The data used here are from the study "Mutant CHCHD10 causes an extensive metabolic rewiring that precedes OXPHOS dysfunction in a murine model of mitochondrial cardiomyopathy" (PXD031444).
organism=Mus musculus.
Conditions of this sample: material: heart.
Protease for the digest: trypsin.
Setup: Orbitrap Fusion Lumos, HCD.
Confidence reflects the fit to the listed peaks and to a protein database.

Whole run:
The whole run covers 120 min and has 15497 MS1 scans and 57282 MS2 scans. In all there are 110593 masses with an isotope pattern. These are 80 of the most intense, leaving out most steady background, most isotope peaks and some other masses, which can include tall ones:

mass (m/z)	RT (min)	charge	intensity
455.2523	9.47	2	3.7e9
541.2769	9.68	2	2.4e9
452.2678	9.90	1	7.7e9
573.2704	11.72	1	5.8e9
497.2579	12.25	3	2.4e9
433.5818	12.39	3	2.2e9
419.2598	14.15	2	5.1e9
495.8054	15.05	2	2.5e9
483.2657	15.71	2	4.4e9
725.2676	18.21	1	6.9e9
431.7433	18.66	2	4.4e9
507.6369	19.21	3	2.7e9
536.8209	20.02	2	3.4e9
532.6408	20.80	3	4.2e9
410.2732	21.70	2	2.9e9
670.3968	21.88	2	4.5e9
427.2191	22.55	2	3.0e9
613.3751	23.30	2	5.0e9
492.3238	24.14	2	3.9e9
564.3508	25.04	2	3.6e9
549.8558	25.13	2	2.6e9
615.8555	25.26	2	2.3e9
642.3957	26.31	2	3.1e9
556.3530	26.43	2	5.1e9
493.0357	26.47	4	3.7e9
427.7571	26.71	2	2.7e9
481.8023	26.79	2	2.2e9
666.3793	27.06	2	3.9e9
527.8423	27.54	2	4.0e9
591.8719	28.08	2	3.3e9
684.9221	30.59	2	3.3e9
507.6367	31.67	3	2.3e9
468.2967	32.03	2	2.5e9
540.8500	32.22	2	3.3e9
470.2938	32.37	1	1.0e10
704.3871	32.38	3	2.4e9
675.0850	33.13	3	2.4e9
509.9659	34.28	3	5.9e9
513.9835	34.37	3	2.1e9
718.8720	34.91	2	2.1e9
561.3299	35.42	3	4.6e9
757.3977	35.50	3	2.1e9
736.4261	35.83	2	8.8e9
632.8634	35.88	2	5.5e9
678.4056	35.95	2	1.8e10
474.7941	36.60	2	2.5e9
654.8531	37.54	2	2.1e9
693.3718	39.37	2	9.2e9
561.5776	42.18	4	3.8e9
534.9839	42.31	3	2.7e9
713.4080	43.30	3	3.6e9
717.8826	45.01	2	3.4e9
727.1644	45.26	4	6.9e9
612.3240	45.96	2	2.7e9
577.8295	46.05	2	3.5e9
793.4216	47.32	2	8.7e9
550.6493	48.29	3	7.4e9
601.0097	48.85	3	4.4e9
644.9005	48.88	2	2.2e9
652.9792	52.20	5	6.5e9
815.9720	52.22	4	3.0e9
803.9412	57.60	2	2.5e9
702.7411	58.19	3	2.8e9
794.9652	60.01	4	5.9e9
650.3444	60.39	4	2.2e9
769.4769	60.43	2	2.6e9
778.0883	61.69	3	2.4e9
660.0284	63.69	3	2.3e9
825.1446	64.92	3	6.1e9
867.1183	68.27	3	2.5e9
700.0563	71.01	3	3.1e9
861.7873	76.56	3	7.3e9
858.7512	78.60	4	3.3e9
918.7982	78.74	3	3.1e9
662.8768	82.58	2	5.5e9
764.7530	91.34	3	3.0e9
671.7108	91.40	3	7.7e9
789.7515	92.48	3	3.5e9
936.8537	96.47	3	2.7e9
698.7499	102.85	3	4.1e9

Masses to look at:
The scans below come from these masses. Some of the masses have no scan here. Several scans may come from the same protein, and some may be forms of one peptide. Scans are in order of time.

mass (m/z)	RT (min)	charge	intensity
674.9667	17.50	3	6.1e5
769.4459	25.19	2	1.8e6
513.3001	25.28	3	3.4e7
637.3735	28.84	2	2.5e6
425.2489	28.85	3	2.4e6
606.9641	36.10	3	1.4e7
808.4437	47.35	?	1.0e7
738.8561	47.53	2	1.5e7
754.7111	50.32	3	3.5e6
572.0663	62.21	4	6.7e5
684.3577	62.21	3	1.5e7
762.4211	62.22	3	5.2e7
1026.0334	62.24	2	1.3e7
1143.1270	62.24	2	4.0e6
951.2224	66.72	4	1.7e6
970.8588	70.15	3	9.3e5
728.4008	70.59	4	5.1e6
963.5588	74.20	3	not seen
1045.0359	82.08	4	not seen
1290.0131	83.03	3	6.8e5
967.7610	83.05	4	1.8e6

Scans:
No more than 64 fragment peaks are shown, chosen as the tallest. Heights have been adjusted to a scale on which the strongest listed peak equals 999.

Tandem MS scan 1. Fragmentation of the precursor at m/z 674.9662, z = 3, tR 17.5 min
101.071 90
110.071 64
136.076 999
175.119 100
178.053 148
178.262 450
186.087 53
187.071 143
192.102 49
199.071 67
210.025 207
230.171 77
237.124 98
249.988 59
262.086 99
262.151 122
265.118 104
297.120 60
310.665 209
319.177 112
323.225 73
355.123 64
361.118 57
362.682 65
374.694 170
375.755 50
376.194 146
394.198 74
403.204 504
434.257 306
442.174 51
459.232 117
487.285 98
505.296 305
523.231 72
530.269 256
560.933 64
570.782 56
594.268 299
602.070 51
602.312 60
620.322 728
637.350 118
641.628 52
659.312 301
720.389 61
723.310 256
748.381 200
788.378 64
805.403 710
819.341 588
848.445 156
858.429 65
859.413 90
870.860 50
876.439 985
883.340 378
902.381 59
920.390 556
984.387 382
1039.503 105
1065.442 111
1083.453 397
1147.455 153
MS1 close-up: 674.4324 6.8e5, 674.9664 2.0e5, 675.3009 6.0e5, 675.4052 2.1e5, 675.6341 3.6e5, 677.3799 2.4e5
Possible sequences:
* [TMTpro]-EADQGAYTC[Carbamidomethyl]EAM[Oxidation]NSR 0.99
Interpreted peaks: 101.071 imm. Q, 136.076 imm. Y, 175.119 y1, 186.087 int(QG), 187.071 int(AD), 237.124 int(YT-28), 262.086 int(TC[Carbamidomethyl]), 262.151 y2, 265.118 int(YT), 361.118 int(C[Carbamidomethyl]EA), 376.194 y3, 434.257 b1, 442.174 y7^2+, 459.232 y4-64, 487.285 b2-18, 505.296 b2, 523.231 y4, 530.269 y5-64, 594.268 y5, 602.312 b3-18, 620.322 b3, 659.312 y6-64, 720.389 a4, 723.310 y6, 748.381 b4, 788.378 b5-17, 805.403 b5, 819.341 y7-64, 848.445 a6, 858.429 b6-18, 859.413 b6-17, 876.439 b6, 883.340 y7, 920.390 y8-64, 984.387 y8, 1039.503 b7, 1083.453 y9-64, 1147.455 y9

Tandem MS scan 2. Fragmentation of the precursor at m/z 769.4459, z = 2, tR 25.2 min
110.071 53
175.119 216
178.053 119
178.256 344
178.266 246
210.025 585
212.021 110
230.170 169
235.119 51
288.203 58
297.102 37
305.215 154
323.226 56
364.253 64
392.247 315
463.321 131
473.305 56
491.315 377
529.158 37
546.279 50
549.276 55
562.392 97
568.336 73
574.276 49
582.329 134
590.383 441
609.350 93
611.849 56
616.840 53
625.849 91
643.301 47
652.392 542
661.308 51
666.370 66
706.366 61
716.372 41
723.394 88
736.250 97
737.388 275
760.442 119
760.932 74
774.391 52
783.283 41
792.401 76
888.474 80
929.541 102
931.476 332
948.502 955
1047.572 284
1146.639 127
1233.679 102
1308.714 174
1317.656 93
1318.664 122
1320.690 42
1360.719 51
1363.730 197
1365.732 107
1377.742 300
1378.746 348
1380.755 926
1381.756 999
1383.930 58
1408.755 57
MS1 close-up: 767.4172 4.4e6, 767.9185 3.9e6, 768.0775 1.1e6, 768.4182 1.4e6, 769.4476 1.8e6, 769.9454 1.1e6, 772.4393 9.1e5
Possible sequences:
* [TMTpro]-SVVPQGGPHSLR 0.99
Interpreted peaks: 110.071 imm. H, 175.119 y1, 288.203 y2, 305.215 whole tag, 364.253 a1, 392.247 b1, 463.321 a2, 473.305 b2-18, 491.315 b2, 562.392 a3, 574.276 int(PQGGPH), 582.329 b9^2+, 590.383 b3, 609.350 y5, 616.840 b10-18^2+, 625.849 b10^2+, 666.370 y6, 706.366 y7-17, 723.394 y7, 760.442 p-18^2+, 760.932 p-17^2+, 929.541 b7, 931.476 y9-17, 948.502 y9, 1047.572 y10, 1146.639 y11

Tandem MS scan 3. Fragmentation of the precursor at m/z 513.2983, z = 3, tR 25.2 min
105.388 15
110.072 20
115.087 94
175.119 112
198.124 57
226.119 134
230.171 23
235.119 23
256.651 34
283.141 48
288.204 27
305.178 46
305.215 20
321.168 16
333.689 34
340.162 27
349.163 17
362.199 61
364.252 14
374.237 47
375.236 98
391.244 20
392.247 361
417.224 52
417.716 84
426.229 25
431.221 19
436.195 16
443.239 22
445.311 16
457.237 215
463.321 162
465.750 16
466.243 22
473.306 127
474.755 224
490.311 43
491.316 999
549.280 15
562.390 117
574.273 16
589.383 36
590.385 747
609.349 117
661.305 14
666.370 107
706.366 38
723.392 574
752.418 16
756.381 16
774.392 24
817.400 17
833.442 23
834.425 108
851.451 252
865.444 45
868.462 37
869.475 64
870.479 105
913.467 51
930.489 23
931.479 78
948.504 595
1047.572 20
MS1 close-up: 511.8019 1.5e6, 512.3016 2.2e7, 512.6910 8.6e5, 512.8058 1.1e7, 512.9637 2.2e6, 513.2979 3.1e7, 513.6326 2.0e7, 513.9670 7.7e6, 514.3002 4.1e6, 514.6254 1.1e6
The same neutral mass as scan 2, at another charge and at about the same time. Recurring here: scan 2's b3, y1, y2, y5, y6, y7, y9 and y10.
Possible sequences:
* [TMTpro]-SVVPQGGPHSLR 0.99
Interpreted peaks: 110.072 imm. H, 175.119 y1, 198.124 int(PQ-28), 226.119 int(PQ), 235.119 int(PH), 256.651 y4^2+, 283.141 int(PQG), 288.204 y2, 305.178 y5^2+, 305.215 whole tag, 333.689 y6^2+, 340.162 int(PQGG), 349.163 int(GGPH), 362.199 y7^2+, 364.252 a1, 375.236 y3, 392.247 b1, 417.224 y8-18^2+, 417.716 y8-17^2+, 426.229 y8^2+, 463.321 a2, 465.750 y9-18^2+, 466.243 y9-17^2+, 473.306 b2-18, 474.755 y9^2+, 491.316 b2, 562.390 a3, 574.273 int(PQGGPH), 590.385 b3, 609.349 y5, 666.370 y6, 706.366 y7-17, 723.392 y7, 833.442 y8-18, 834.425 y8-17, 851.451 y8, 930.489 y9-18, 931.479 y9-17, 948.504 y9, 1047.572 y10

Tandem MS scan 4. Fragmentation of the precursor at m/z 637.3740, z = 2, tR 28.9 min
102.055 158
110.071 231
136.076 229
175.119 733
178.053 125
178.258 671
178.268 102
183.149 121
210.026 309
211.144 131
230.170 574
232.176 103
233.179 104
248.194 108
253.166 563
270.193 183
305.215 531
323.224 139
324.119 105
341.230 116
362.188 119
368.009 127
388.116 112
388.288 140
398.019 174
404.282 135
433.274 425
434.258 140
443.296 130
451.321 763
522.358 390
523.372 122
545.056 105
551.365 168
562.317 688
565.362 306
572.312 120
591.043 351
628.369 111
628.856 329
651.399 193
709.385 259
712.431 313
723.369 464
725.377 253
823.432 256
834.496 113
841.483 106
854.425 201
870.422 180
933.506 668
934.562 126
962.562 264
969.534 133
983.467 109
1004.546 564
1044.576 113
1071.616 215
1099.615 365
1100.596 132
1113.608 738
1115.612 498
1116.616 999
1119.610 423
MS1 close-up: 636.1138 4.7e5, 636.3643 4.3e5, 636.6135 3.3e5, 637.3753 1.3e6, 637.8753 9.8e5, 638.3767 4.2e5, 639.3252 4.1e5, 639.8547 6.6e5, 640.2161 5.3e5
Possible sequences:
* LRAPLPWQHR 0.90
Interpreted peaks: 110.071 imm. H, 175.119 y1, 253.166 b2-17, 270.193 b2, 341.230 b3, 362.188 y5^2+, 523.372 a5, 551.365 b5, 572.312 y9-17^2+, 628.369 p-18^2+, 628.856 p-17^2+, 723.369 y5, 834.496 b7, 933.506 y7, 934.562 a8, 962.562 b8, 1004.546 y8, 1071.616 a9, 1099.615 b9

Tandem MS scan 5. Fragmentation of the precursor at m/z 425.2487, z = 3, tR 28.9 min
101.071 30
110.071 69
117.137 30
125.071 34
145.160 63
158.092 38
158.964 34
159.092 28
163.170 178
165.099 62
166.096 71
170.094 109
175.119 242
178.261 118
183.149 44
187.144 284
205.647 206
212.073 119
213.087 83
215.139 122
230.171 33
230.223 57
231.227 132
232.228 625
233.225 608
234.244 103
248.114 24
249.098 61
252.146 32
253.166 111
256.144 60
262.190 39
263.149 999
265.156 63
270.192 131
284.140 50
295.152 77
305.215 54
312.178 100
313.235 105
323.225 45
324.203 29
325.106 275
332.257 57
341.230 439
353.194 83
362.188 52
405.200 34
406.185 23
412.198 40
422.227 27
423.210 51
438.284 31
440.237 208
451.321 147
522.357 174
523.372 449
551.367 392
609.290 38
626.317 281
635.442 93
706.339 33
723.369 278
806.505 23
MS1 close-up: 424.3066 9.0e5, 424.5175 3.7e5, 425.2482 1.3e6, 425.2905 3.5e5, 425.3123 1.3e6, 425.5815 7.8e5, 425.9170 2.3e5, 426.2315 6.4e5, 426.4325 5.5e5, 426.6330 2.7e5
The same neutral mass as scan 4, at another charge and at about the same time. The peaks in common include that scan's b2, b3, b5, y1, y5 and y5^2+.
Possible sequences:
* LRAPLPWQHR 0.99
Interpreted peaks: 101.071 imm. Q, 110.071 imm. H, 158.092 y1-17, 159.092 imm. W, 175.119 y1, 253.166 b2-17, 270.192 b2, 295.152 y2-17, 312.178 y2, 313.235 a3, 324.203 b3-17, 341.230 b3, 362.188 y5^2+, 412.198 int(PWQ), 422.227 y3-18, 423.210 y3-17, 438.284 b4, 440.237 y3, 523.372 a5, 551.367 b5, 609.290 y4-17, 626.317 y4, 706.339 y5-17, 723.369 y5

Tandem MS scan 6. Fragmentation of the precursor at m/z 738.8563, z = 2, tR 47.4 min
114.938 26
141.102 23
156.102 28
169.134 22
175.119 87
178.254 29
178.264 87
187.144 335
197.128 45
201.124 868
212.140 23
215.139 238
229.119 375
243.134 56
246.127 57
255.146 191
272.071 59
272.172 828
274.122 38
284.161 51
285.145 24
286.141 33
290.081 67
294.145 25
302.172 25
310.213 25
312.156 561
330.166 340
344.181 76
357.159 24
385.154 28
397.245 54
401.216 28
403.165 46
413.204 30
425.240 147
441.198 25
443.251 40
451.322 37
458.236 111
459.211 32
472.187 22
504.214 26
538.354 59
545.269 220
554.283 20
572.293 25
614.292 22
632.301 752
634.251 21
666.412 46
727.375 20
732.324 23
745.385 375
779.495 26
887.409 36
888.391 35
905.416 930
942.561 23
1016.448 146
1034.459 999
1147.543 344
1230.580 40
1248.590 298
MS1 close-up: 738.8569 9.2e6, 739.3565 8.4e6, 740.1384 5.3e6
Possible sequences:
* DITLEC[Carbamidomethyl]ISSGEPR 0.99
Interpreted peaks: 175.119 y1, 187.144 int(IT-28), 197.128 int(IT-18), 201.124 a2, 215.139 int(IT), 229.119 b2, 243.134 int(LE), 246.127 int(C[Carbamidomethyl]I-28), 255.146 y2-17, 272.071 int(EC[Carbamidomethyl]-18), 272.172 y2, 274.122 int(C[Carbamidomethyl]I), 290.081 int(EC[Carbamidomethyl]), 302.172 a3, 312.156 b3-18, 330.166 b3, 344.181 int(TLE), 385.154 int(LEC[Carbamidomethyl]-18), 401.216 y3, 403.165 int(LEC[Carbamidomethyl]), 425.240 b4-18, 443.251 b4, 458.236 y4, 504.214 int(TLEC[Carbamidomethyl]), 545.269 y5, 554.283 b5-18, 572.293 b5, 614.292 y6-18, 632.301 y6, 727.375 y7-18, 732.324 b6, 745.385 y7, 887.409 y8-18, 888.391 y8-17, 905.416 y8, 1016.448 y9-18, 1034.459 y9, 1147.543 y10, 1230.580 y11-18, 1248.590 y11

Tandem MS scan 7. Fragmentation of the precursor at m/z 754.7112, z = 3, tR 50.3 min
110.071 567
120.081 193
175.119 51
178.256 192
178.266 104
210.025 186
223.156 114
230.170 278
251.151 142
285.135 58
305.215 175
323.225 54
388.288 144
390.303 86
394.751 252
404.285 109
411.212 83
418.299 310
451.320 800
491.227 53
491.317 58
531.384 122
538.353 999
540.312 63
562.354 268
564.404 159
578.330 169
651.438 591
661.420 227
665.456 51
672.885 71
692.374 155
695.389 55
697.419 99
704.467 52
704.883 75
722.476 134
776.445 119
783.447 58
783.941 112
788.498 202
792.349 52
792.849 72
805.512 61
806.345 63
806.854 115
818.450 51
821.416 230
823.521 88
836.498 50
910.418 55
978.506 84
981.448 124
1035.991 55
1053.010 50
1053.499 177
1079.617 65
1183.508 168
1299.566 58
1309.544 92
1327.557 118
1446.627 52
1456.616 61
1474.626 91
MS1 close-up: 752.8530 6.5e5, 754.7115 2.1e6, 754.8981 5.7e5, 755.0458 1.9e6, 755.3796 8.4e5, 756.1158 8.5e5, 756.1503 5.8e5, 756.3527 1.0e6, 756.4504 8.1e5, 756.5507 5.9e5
Possible sequences:
* [TMTpro]-LC[Carbamidomethyl]NEC[Carbamidomethyl]SDGSFHLSK[TMTpro] 0.99
Interpreted peaks: 110.071 imm. H, 120.081 imm. F, 223.156 int(HL-28), 251.151 int(HL), 285.135 int(FH), 305.215 whole tag, 390.303 a1, 394.751 y4^2+, 418.299 b1, 451.320 y1, 538.353 y2, 540.312 y7^2+, 578.330 b2, 651.438 y3, 692.374 b3, 788.498 y4, 806.345 b11^2+, 806.854 b11^2+ M+1, 821.416 b4, 981.448 b5, 1079.617 y7, 1183.508 b7, 1299.566 a9, 1309.544 b9-18, 1327.557 b9, 1446.627 a10, 1456.616 b10-18, 1474.626 b10

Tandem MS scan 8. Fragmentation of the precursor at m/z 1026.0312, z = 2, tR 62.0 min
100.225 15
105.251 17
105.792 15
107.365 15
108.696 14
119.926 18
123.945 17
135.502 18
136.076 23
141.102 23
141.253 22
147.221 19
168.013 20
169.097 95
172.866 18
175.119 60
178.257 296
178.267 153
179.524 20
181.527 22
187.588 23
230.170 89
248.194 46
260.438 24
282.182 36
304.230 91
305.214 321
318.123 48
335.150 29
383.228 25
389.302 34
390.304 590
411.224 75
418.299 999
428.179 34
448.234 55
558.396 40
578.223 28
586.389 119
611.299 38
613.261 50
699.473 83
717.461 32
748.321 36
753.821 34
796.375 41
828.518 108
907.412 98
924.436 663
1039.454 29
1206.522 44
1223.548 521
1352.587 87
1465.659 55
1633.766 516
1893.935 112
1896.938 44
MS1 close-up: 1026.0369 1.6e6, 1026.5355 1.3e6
Possible sequences:
* [TMTpro]-LPAIEPSDQGQYLC[Carbamidomethyl]R 0.99
Interpreted peaks: 136.076 imm. Y, 141.102 int(PA-28), 169.097 int(PA), 175.119 y1, 282.182 int(PAI), 305.214 whole tag, 318.123 y2-17, 335.150 y2, 390.304 a1, 411.224 int(PAIE), 418.299 b1, 428.179 int(PSDQ), 448.234 y3, 558.396 a3, 586.389 b3, 611.299 y4, 613.261 int(PSDQGQ), 699.473 b4, 796.375 y6, 828.518 b5, 907.412 y7-17, 924.436 y7, 1039.454 y8, 1206.522 y10-17, 1223.548 y10, 1352.587 y11, 1633.766 y14

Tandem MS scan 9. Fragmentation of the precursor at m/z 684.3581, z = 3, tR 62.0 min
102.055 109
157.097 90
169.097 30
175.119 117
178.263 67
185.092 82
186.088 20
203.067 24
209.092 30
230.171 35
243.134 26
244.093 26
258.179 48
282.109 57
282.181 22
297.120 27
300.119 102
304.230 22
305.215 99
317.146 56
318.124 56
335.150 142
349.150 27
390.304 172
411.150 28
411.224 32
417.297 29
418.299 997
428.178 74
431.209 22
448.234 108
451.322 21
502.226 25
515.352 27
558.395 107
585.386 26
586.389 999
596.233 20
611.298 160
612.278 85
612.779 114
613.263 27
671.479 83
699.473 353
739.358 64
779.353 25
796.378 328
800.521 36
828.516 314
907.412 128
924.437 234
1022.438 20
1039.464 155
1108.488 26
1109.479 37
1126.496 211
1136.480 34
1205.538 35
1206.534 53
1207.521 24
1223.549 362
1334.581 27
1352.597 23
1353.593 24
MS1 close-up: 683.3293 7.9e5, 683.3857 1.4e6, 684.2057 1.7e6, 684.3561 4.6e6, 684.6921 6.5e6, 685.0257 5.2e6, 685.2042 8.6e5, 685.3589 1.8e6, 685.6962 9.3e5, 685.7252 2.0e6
Same neutral mass as scan 8, at another charge and at about the same time. Shared peaks include that scan's y2, y3, y4, y6, y7, y8, y10 and y11.
Possible sequences:
* [TMTpro]-LPAIEPSDQGQYLC[Carbamidomethyl]R 0.99
Interpreted peaks: 102.055 imm. E, 157.097 int(PS-28), 169.097 int(PA), 175.119 y1, 185.092 int(PS), 186.088 int(QG), 203.067 int(SD), 243.134 int(IE), 244.093 int(DQ), 282.109 int(PSD-18), 282.181 int(PAI), 300.119 int(PSD), 305.215 whole tag, 318.124 y2-17, 335.150 y2, 349.150 int(GQY), 390.304 a1, 411.224 int(PAIE), 418.299 b1, 428.178 int(PSDQ), 431.209 y3-17, 448.234 y3, 515.352 b2, 558.395 a3, 586.389 b3, 611.298 y4, 612.278 y10^2+, 612.779 y10^2+ M+1, 613.263 int(PSDQGQ), 671.479 a4, 699.473 b4, 739.358 y5, 779.353 y6-17, 796.378 y6, 800.521 a5, 828.516 b5, 907.412 y7-17, 924.437 y7, 1022.438 y8-17, 1039.464 y8, 1108.488 y9-18, 1109.479 y9-17, 1126.496 y9, 1205.538 y10-18, 1223.549 y10, 1334.581 y11-18, 1352.597 y11, 1353.593 y11 M+1

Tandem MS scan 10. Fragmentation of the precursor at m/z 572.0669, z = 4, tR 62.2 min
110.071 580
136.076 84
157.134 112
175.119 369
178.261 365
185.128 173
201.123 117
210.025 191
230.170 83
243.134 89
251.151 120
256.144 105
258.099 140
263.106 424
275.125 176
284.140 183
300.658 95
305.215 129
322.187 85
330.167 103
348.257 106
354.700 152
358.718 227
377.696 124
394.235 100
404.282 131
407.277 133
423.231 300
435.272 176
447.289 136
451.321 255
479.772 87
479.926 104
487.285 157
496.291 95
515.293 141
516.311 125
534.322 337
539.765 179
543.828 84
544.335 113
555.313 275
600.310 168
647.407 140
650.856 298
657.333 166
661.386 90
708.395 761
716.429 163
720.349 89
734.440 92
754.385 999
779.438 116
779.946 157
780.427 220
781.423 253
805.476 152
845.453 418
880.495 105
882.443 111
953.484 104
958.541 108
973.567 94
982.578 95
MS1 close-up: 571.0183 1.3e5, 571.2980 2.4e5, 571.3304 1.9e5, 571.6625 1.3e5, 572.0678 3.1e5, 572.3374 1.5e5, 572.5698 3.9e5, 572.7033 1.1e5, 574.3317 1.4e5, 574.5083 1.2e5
Possible sequences:
* [TMTpro]-AASISAVSLEVAQPGPSSGPR 0.99
Interpreted peaks: 175.119 y1, 300.658 y6^2+, 305.215 whole tag, 330.167 int(SLE), 348.257 a1, 377.696 y8^2+, 447.289 b2, 516.311 b3-18, 534.322 b3, 600.310 y6, 647.407 b4, 657.333 y7, 716.429 b5-18, 734.440 b5, 754.385 y8, 805.476 b6, 882.443 y9, 953.484 y10, 973.567 b8-18

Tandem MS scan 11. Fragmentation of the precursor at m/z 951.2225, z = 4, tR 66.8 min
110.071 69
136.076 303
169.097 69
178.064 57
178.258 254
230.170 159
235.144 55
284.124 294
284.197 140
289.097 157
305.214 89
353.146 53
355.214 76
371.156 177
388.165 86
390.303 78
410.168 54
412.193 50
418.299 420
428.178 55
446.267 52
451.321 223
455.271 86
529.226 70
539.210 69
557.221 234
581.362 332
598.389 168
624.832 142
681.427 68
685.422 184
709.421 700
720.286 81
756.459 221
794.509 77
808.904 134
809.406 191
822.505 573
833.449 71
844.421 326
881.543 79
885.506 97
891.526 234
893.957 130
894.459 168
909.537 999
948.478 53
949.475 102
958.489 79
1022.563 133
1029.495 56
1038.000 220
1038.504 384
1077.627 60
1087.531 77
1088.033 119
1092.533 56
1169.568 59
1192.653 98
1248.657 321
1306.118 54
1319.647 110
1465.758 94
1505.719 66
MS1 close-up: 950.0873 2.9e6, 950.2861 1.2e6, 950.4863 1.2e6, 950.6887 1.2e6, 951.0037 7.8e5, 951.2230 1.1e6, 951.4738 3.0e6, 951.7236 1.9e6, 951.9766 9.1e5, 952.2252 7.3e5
Possible sequences:
* [TMTpro]-LYQLSPADSGEYVC[Carbamidomethyl]QVAGSSHPEHEASFK[TMTpro] 0.99
Interpreted peaks: 110.071 imm. H, 136.076 imm. Y, 169.097 int(PA), 284.124 int(PAD), 289.097 int(C[Carbamidomethyl]Q), 305.214 whole tag, 371.156 int(SPAD), 388.165 int(VC[Carbamidomethyl]Q), 390.303 a1, 418.299 b1, 428.178 int(PADSG), 451.321 y1, 557.221 int(PADSGE), 581.362 b2, 598.389 y2, 624.832 y8^2+, 681.427 a3, 685.422 y3, 709.421 b3, 756.459 y4, 794.509 a4, 808.904 y12^2+, 809.406 y12^2+ M+1, 822.505 b4, 844.421 y13^2+, 881.543 a5, 885.506 y5, 891.526 b5-18, 893.957 y14^2+, 894.459 y14^2+ M+1, 909.537 b5, 949.475 y15-17^2+, 1022.563 y6, 1029.495 y16-17^2+, 1038.000 y16^2+, 1038.504 y16^2+ M+1, 1077.627 b7, 1087.531 y17^2+, 1088.033 y17^2+ M+1, 1192.653 b8, 1248.657 y8, 1465.758 b11

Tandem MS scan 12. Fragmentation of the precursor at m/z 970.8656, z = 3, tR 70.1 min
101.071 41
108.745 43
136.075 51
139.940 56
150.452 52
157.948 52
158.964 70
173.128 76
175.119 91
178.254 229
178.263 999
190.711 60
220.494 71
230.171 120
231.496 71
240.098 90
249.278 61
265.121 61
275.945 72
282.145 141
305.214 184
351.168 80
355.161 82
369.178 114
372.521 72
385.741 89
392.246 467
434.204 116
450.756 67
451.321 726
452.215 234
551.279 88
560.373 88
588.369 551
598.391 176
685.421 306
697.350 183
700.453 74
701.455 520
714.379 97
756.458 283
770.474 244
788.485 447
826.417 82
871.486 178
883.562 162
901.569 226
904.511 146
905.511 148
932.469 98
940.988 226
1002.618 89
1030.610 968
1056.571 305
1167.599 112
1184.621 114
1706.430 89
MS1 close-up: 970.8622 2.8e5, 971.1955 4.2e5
Possible sequences:
* [TMTpro]-SPVISIEPPSSTVQQGQDASFK[TMTpro] 0.99
Interpreted peaks: 101.071 imm. Q, 282.145 int(PPS), 305.214 whole tag, 369.178 int(PPSS), 392.246 b1, 451.321 y1, 560.373 a3, 588.369 b3, 598.391 y2, 685.421 y3, 701.455 b4, 756.458 y4, 770.474 b5-18, 788.485 b5, 871.486 y5, 883.562 b6-18, 901.569 b6, 932.469 y15-17^2+, 940.988 y15^2+, 1002.618 a7, 1030.610 b7, 1056.571 y7, 1167.599 y8-17, 1184.621 y8

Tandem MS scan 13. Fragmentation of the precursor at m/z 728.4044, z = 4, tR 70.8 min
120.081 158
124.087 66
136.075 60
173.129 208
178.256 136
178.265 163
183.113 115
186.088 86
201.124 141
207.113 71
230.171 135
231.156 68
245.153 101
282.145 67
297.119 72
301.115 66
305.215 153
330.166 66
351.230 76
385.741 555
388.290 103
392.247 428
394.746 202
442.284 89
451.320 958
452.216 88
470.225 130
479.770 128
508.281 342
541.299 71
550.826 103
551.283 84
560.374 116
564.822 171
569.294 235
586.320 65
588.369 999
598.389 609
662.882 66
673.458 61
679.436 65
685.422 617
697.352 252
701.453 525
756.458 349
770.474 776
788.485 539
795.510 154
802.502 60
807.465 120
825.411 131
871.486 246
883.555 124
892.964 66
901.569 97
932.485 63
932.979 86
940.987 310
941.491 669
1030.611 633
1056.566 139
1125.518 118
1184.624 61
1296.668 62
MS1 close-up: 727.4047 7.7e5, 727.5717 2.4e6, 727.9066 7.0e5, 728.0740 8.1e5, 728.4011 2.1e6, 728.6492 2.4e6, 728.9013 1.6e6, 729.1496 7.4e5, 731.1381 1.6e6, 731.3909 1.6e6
Same neutral mass as scan 12, at another charge. The peaks in common include that scan's y1, y2, y3, y4, y5, y7, y8 and y15^2+.
Possible sequences:
* [TMTpro]-SPVISIEPPSSTVQQGQDASFK[TMTpro] 0.90
Interpreted peaks: 120.081 imm. F, 173.129 int(IS-28), 183.113 int(IS-18), 186.088 int(QG), 201.124 int(IS), 282.145 int(PPS), 301.115 int(GQD), 305.215 whole tag, 330.166 int(SIE), 392.247 b1, 451.320 y1, 470.225 int(PPSST), 560.374 a3, 569.294 int(PPSSTV), 588.369 b3, 598.389 y2, 673.458 a4, 685.422 y3, 701.453 b4, 756.458 y4, 770.474 b5-18, 788.485 b5, 871.486 y5, 883.555 b6-18, 901.569 b6, 940.987 y15^2+, 941.491 y15^2+ M+1, 1030.611 b7, 1056.566 y7, 1184.624 y8

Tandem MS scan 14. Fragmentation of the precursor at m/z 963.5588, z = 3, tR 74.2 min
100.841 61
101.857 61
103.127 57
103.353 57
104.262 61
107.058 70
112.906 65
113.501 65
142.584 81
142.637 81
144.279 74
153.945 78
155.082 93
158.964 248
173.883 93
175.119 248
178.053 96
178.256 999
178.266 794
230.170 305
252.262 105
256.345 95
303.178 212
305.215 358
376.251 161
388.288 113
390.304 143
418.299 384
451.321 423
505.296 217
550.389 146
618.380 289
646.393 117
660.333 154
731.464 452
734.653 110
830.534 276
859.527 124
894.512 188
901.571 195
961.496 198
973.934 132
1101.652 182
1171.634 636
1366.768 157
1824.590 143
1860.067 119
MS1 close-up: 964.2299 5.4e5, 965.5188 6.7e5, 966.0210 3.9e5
Possible sequences:
* [TMTpro]-AELLVAEAPSK[TMTpro]PITVTVEEQR 0.99
Interpreted peaks: 175.119 y1, 303.178 y2, 305.215 whole tag, 376.251 b1, 505.296 b2, 618.380 b3, 660.333 y5, 731.464 b4, 830.534 b5, 859.527 b11^2+, 894.512 y13^2+, 901.571 b6, 961.496 y8, 1101.652 b8, 1171.634 y10

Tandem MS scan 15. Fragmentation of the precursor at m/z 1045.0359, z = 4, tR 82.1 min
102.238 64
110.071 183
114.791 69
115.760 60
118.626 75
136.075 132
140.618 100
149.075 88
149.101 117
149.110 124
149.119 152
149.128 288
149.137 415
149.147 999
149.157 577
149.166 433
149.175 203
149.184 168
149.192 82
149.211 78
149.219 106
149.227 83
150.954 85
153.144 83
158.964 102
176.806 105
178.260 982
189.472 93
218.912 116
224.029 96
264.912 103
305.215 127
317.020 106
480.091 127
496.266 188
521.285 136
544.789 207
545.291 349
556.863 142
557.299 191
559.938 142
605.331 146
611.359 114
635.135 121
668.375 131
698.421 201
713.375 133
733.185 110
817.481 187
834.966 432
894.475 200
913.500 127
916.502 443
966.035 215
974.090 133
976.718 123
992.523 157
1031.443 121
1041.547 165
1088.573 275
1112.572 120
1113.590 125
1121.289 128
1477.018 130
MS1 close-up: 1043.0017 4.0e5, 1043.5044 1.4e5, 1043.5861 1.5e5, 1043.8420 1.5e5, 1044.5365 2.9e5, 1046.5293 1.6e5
Possible sequences:
* [TMTpro]-LRIPQVTPADSGEYVC[Carbamidomethyl]HVSN[Deamidated]GAGSQETSLIVTIESR as its M+1 isotope 0.55
Interpreted peaks: 110.071 imm. H, 136.075 imm. Y, 305.215 whole tag, 556.863 b7^2+, 605.331 y5, 698.421 b10^2+, 817.481 y7, 834.966 b13^2+, 916.502 b14^2+, 966.035 b15^2+

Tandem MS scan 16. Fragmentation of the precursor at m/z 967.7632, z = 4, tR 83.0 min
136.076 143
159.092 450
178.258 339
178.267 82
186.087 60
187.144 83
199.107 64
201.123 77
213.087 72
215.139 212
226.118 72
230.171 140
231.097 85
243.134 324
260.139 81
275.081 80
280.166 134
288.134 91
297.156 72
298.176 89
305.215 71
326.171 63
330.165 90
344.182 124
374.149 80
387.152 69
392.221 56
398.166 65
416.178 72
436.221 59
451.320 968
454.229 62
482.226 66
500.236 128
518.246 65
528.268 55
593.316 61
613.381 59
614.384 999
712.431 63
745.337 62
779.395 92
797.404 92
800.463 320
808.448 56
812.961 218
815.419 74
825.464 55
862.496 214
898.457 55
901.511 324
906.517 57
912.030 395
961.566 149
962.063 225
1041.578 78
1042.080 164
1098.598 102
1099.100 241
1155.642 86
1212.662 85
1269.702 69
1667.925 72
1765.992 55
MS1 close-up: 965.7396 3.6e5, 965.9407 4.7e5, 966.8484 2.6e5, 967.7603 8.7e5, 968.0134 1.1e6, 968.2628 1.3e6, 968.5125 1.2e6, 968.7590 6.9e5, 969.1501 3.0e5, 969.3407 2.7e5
Possible sequences:
* IETSSPTVTEGQTLDLNC[Carbamidomethyl]VVVGRPQATITWYK[TMTpro] 0.90
Interpreted peaks: 136.076 imm. Y, 159.092 imm. W, 186.087 int(GQ), 199.107 int(PT), 201.123 int(TV), 213.087 int(ET-18), 215.139 a2, 226.118 int(PQ), 231.097 int(ET), 243.134 b2, 260.139 int(TW-28), 275.081 int(NC[Carbamidomethyl]), 280.166 int(PTV-18), 288.134 int(TW), 297.156 int(PQA), 298.176 int(PTV), 305.215 whole tag, 326.171 b3-18, 330.165 int(VTE), 344.182 b3, 374.149 int(NC[Carbamidomethyl]V), 392.221 y3-17^2+, 416.178 int(TEGQ), 451.320 y1, 500.236 b5-18, 518.246 b5, 528.268 int(PTVTE), 614.384 y2, 797.404 b8-18, 800.463 y3, 812.961 y11^2+, 815.419 b8, 862.496 y12^2+, 898.457 b9-18, 901.511 y4, 912.030 y13^2+, 961.566 y14^2+, 962.063 y14^2+ M+1, 1041.578 y15^2+, 1042.080 y15^2+ M+1, 1098.598 y16^2+, 1099.100 y16^2+ M+1, 1212.662 y18^2+

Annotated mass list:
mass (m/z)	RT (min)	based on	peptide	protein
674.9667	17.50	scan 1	[TMTpro]-EADQGAYTC[Carbamidomethyl]EAM[Oxidation]NSR	Hspg2
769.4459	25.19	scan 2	[TMTpro]-SVVPQGGPHSLR	Hspg2
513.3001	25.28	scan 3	[TMTpro]-SVVPQGGPHSLR	Hspg2
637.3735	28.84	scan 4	LRAPLPWQHR	Hspg2
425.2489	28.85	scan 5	LRAPLPWQHR	Hspg2
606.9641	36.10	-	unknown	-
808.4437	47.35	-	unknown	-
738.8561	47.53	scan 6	DITLEC[Carbamidomethyl]ISSGEPR	Hspg2
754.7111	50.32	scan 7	[TMTpro]-LC[Carbamidomethyl]NEC[Carbamidomethyl]SDGSFHLSK[TMTpro]	Hspg2
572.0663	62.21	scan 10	[TMTpro]-AASISAVSLEVAQPGPSSGPR	Hspg2
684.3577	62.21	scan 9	[TMTpro]-LPAIEPSDQGQYLC[Carbamidomethyl]R	Hspg2
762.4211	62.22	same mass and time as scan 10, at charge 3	[TMTpro]-AASISAVSLEVAQPGPSSGPR	Hspg2
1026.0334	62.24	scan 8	[TMTpro]-LPAIEPSDQGQYLC[Carbamidomethyl]R	Hspg2
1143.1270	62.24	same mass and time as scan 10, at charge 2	[TMTpro]-AASISAVSLEVAQPGPSSGPR	Hspg2
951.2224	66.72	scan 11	[TMTpro]-LYQLSPADSGEYVC[Carbamidomethyl]QVAGSSHPEHEASFK[TMTpro]	Hspg2
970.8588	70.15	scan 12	[TMTpro]-SPVISIEPPSSTVQQGQDASFK[TMTpro]	Hspg2
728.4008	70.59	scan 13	[TMTpro]-SPVISIEPPSSTVQQGQDASFK[TMTpro]	Hspg2
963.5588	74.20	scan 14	[TMTpro]-AELLVAEAPSK[TMTpro]PITVTVEEQR	Hspg2
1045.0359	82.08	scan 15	[TMTpro]-LRIPQVTPADSGEYVC[Carbamidomethyl]HVSN[Deamidated]GAGSQETSLIVTIESR as its M+1 isotope (uncertain)	Hspg2, if the peptide is right
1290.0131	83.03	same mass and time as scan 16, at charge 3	IETSSPTVTEGQTLDLNC[Carbamidomethyl]VVVGRPQATITWYK[TMTpro]	Hspg2
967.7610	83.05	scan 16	IETSSPTVTEGQTLDLNC[Carbamidomethyl]VVVGRPQATITWYK[TMTpro]	Hspg2

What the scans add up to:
- Scans 1, 2, 3, 4, 5, 6, 7, 8, 9, 10, 11, 12, 13, 14 and 16: 11 peptides of Basement membrane-specific heparan sulfate proteoglycan core protein (Hspg2, E9PZ16). These scans cover residues 471-485, 902-915, 1503-1523, 1685-1696, 1758-1778, 1919-1933, 2632-2663, 2975-3003, 3018-3039, 3126-3138 and 3244-3253 of its 4383 residues. Scan 15 may belong here too.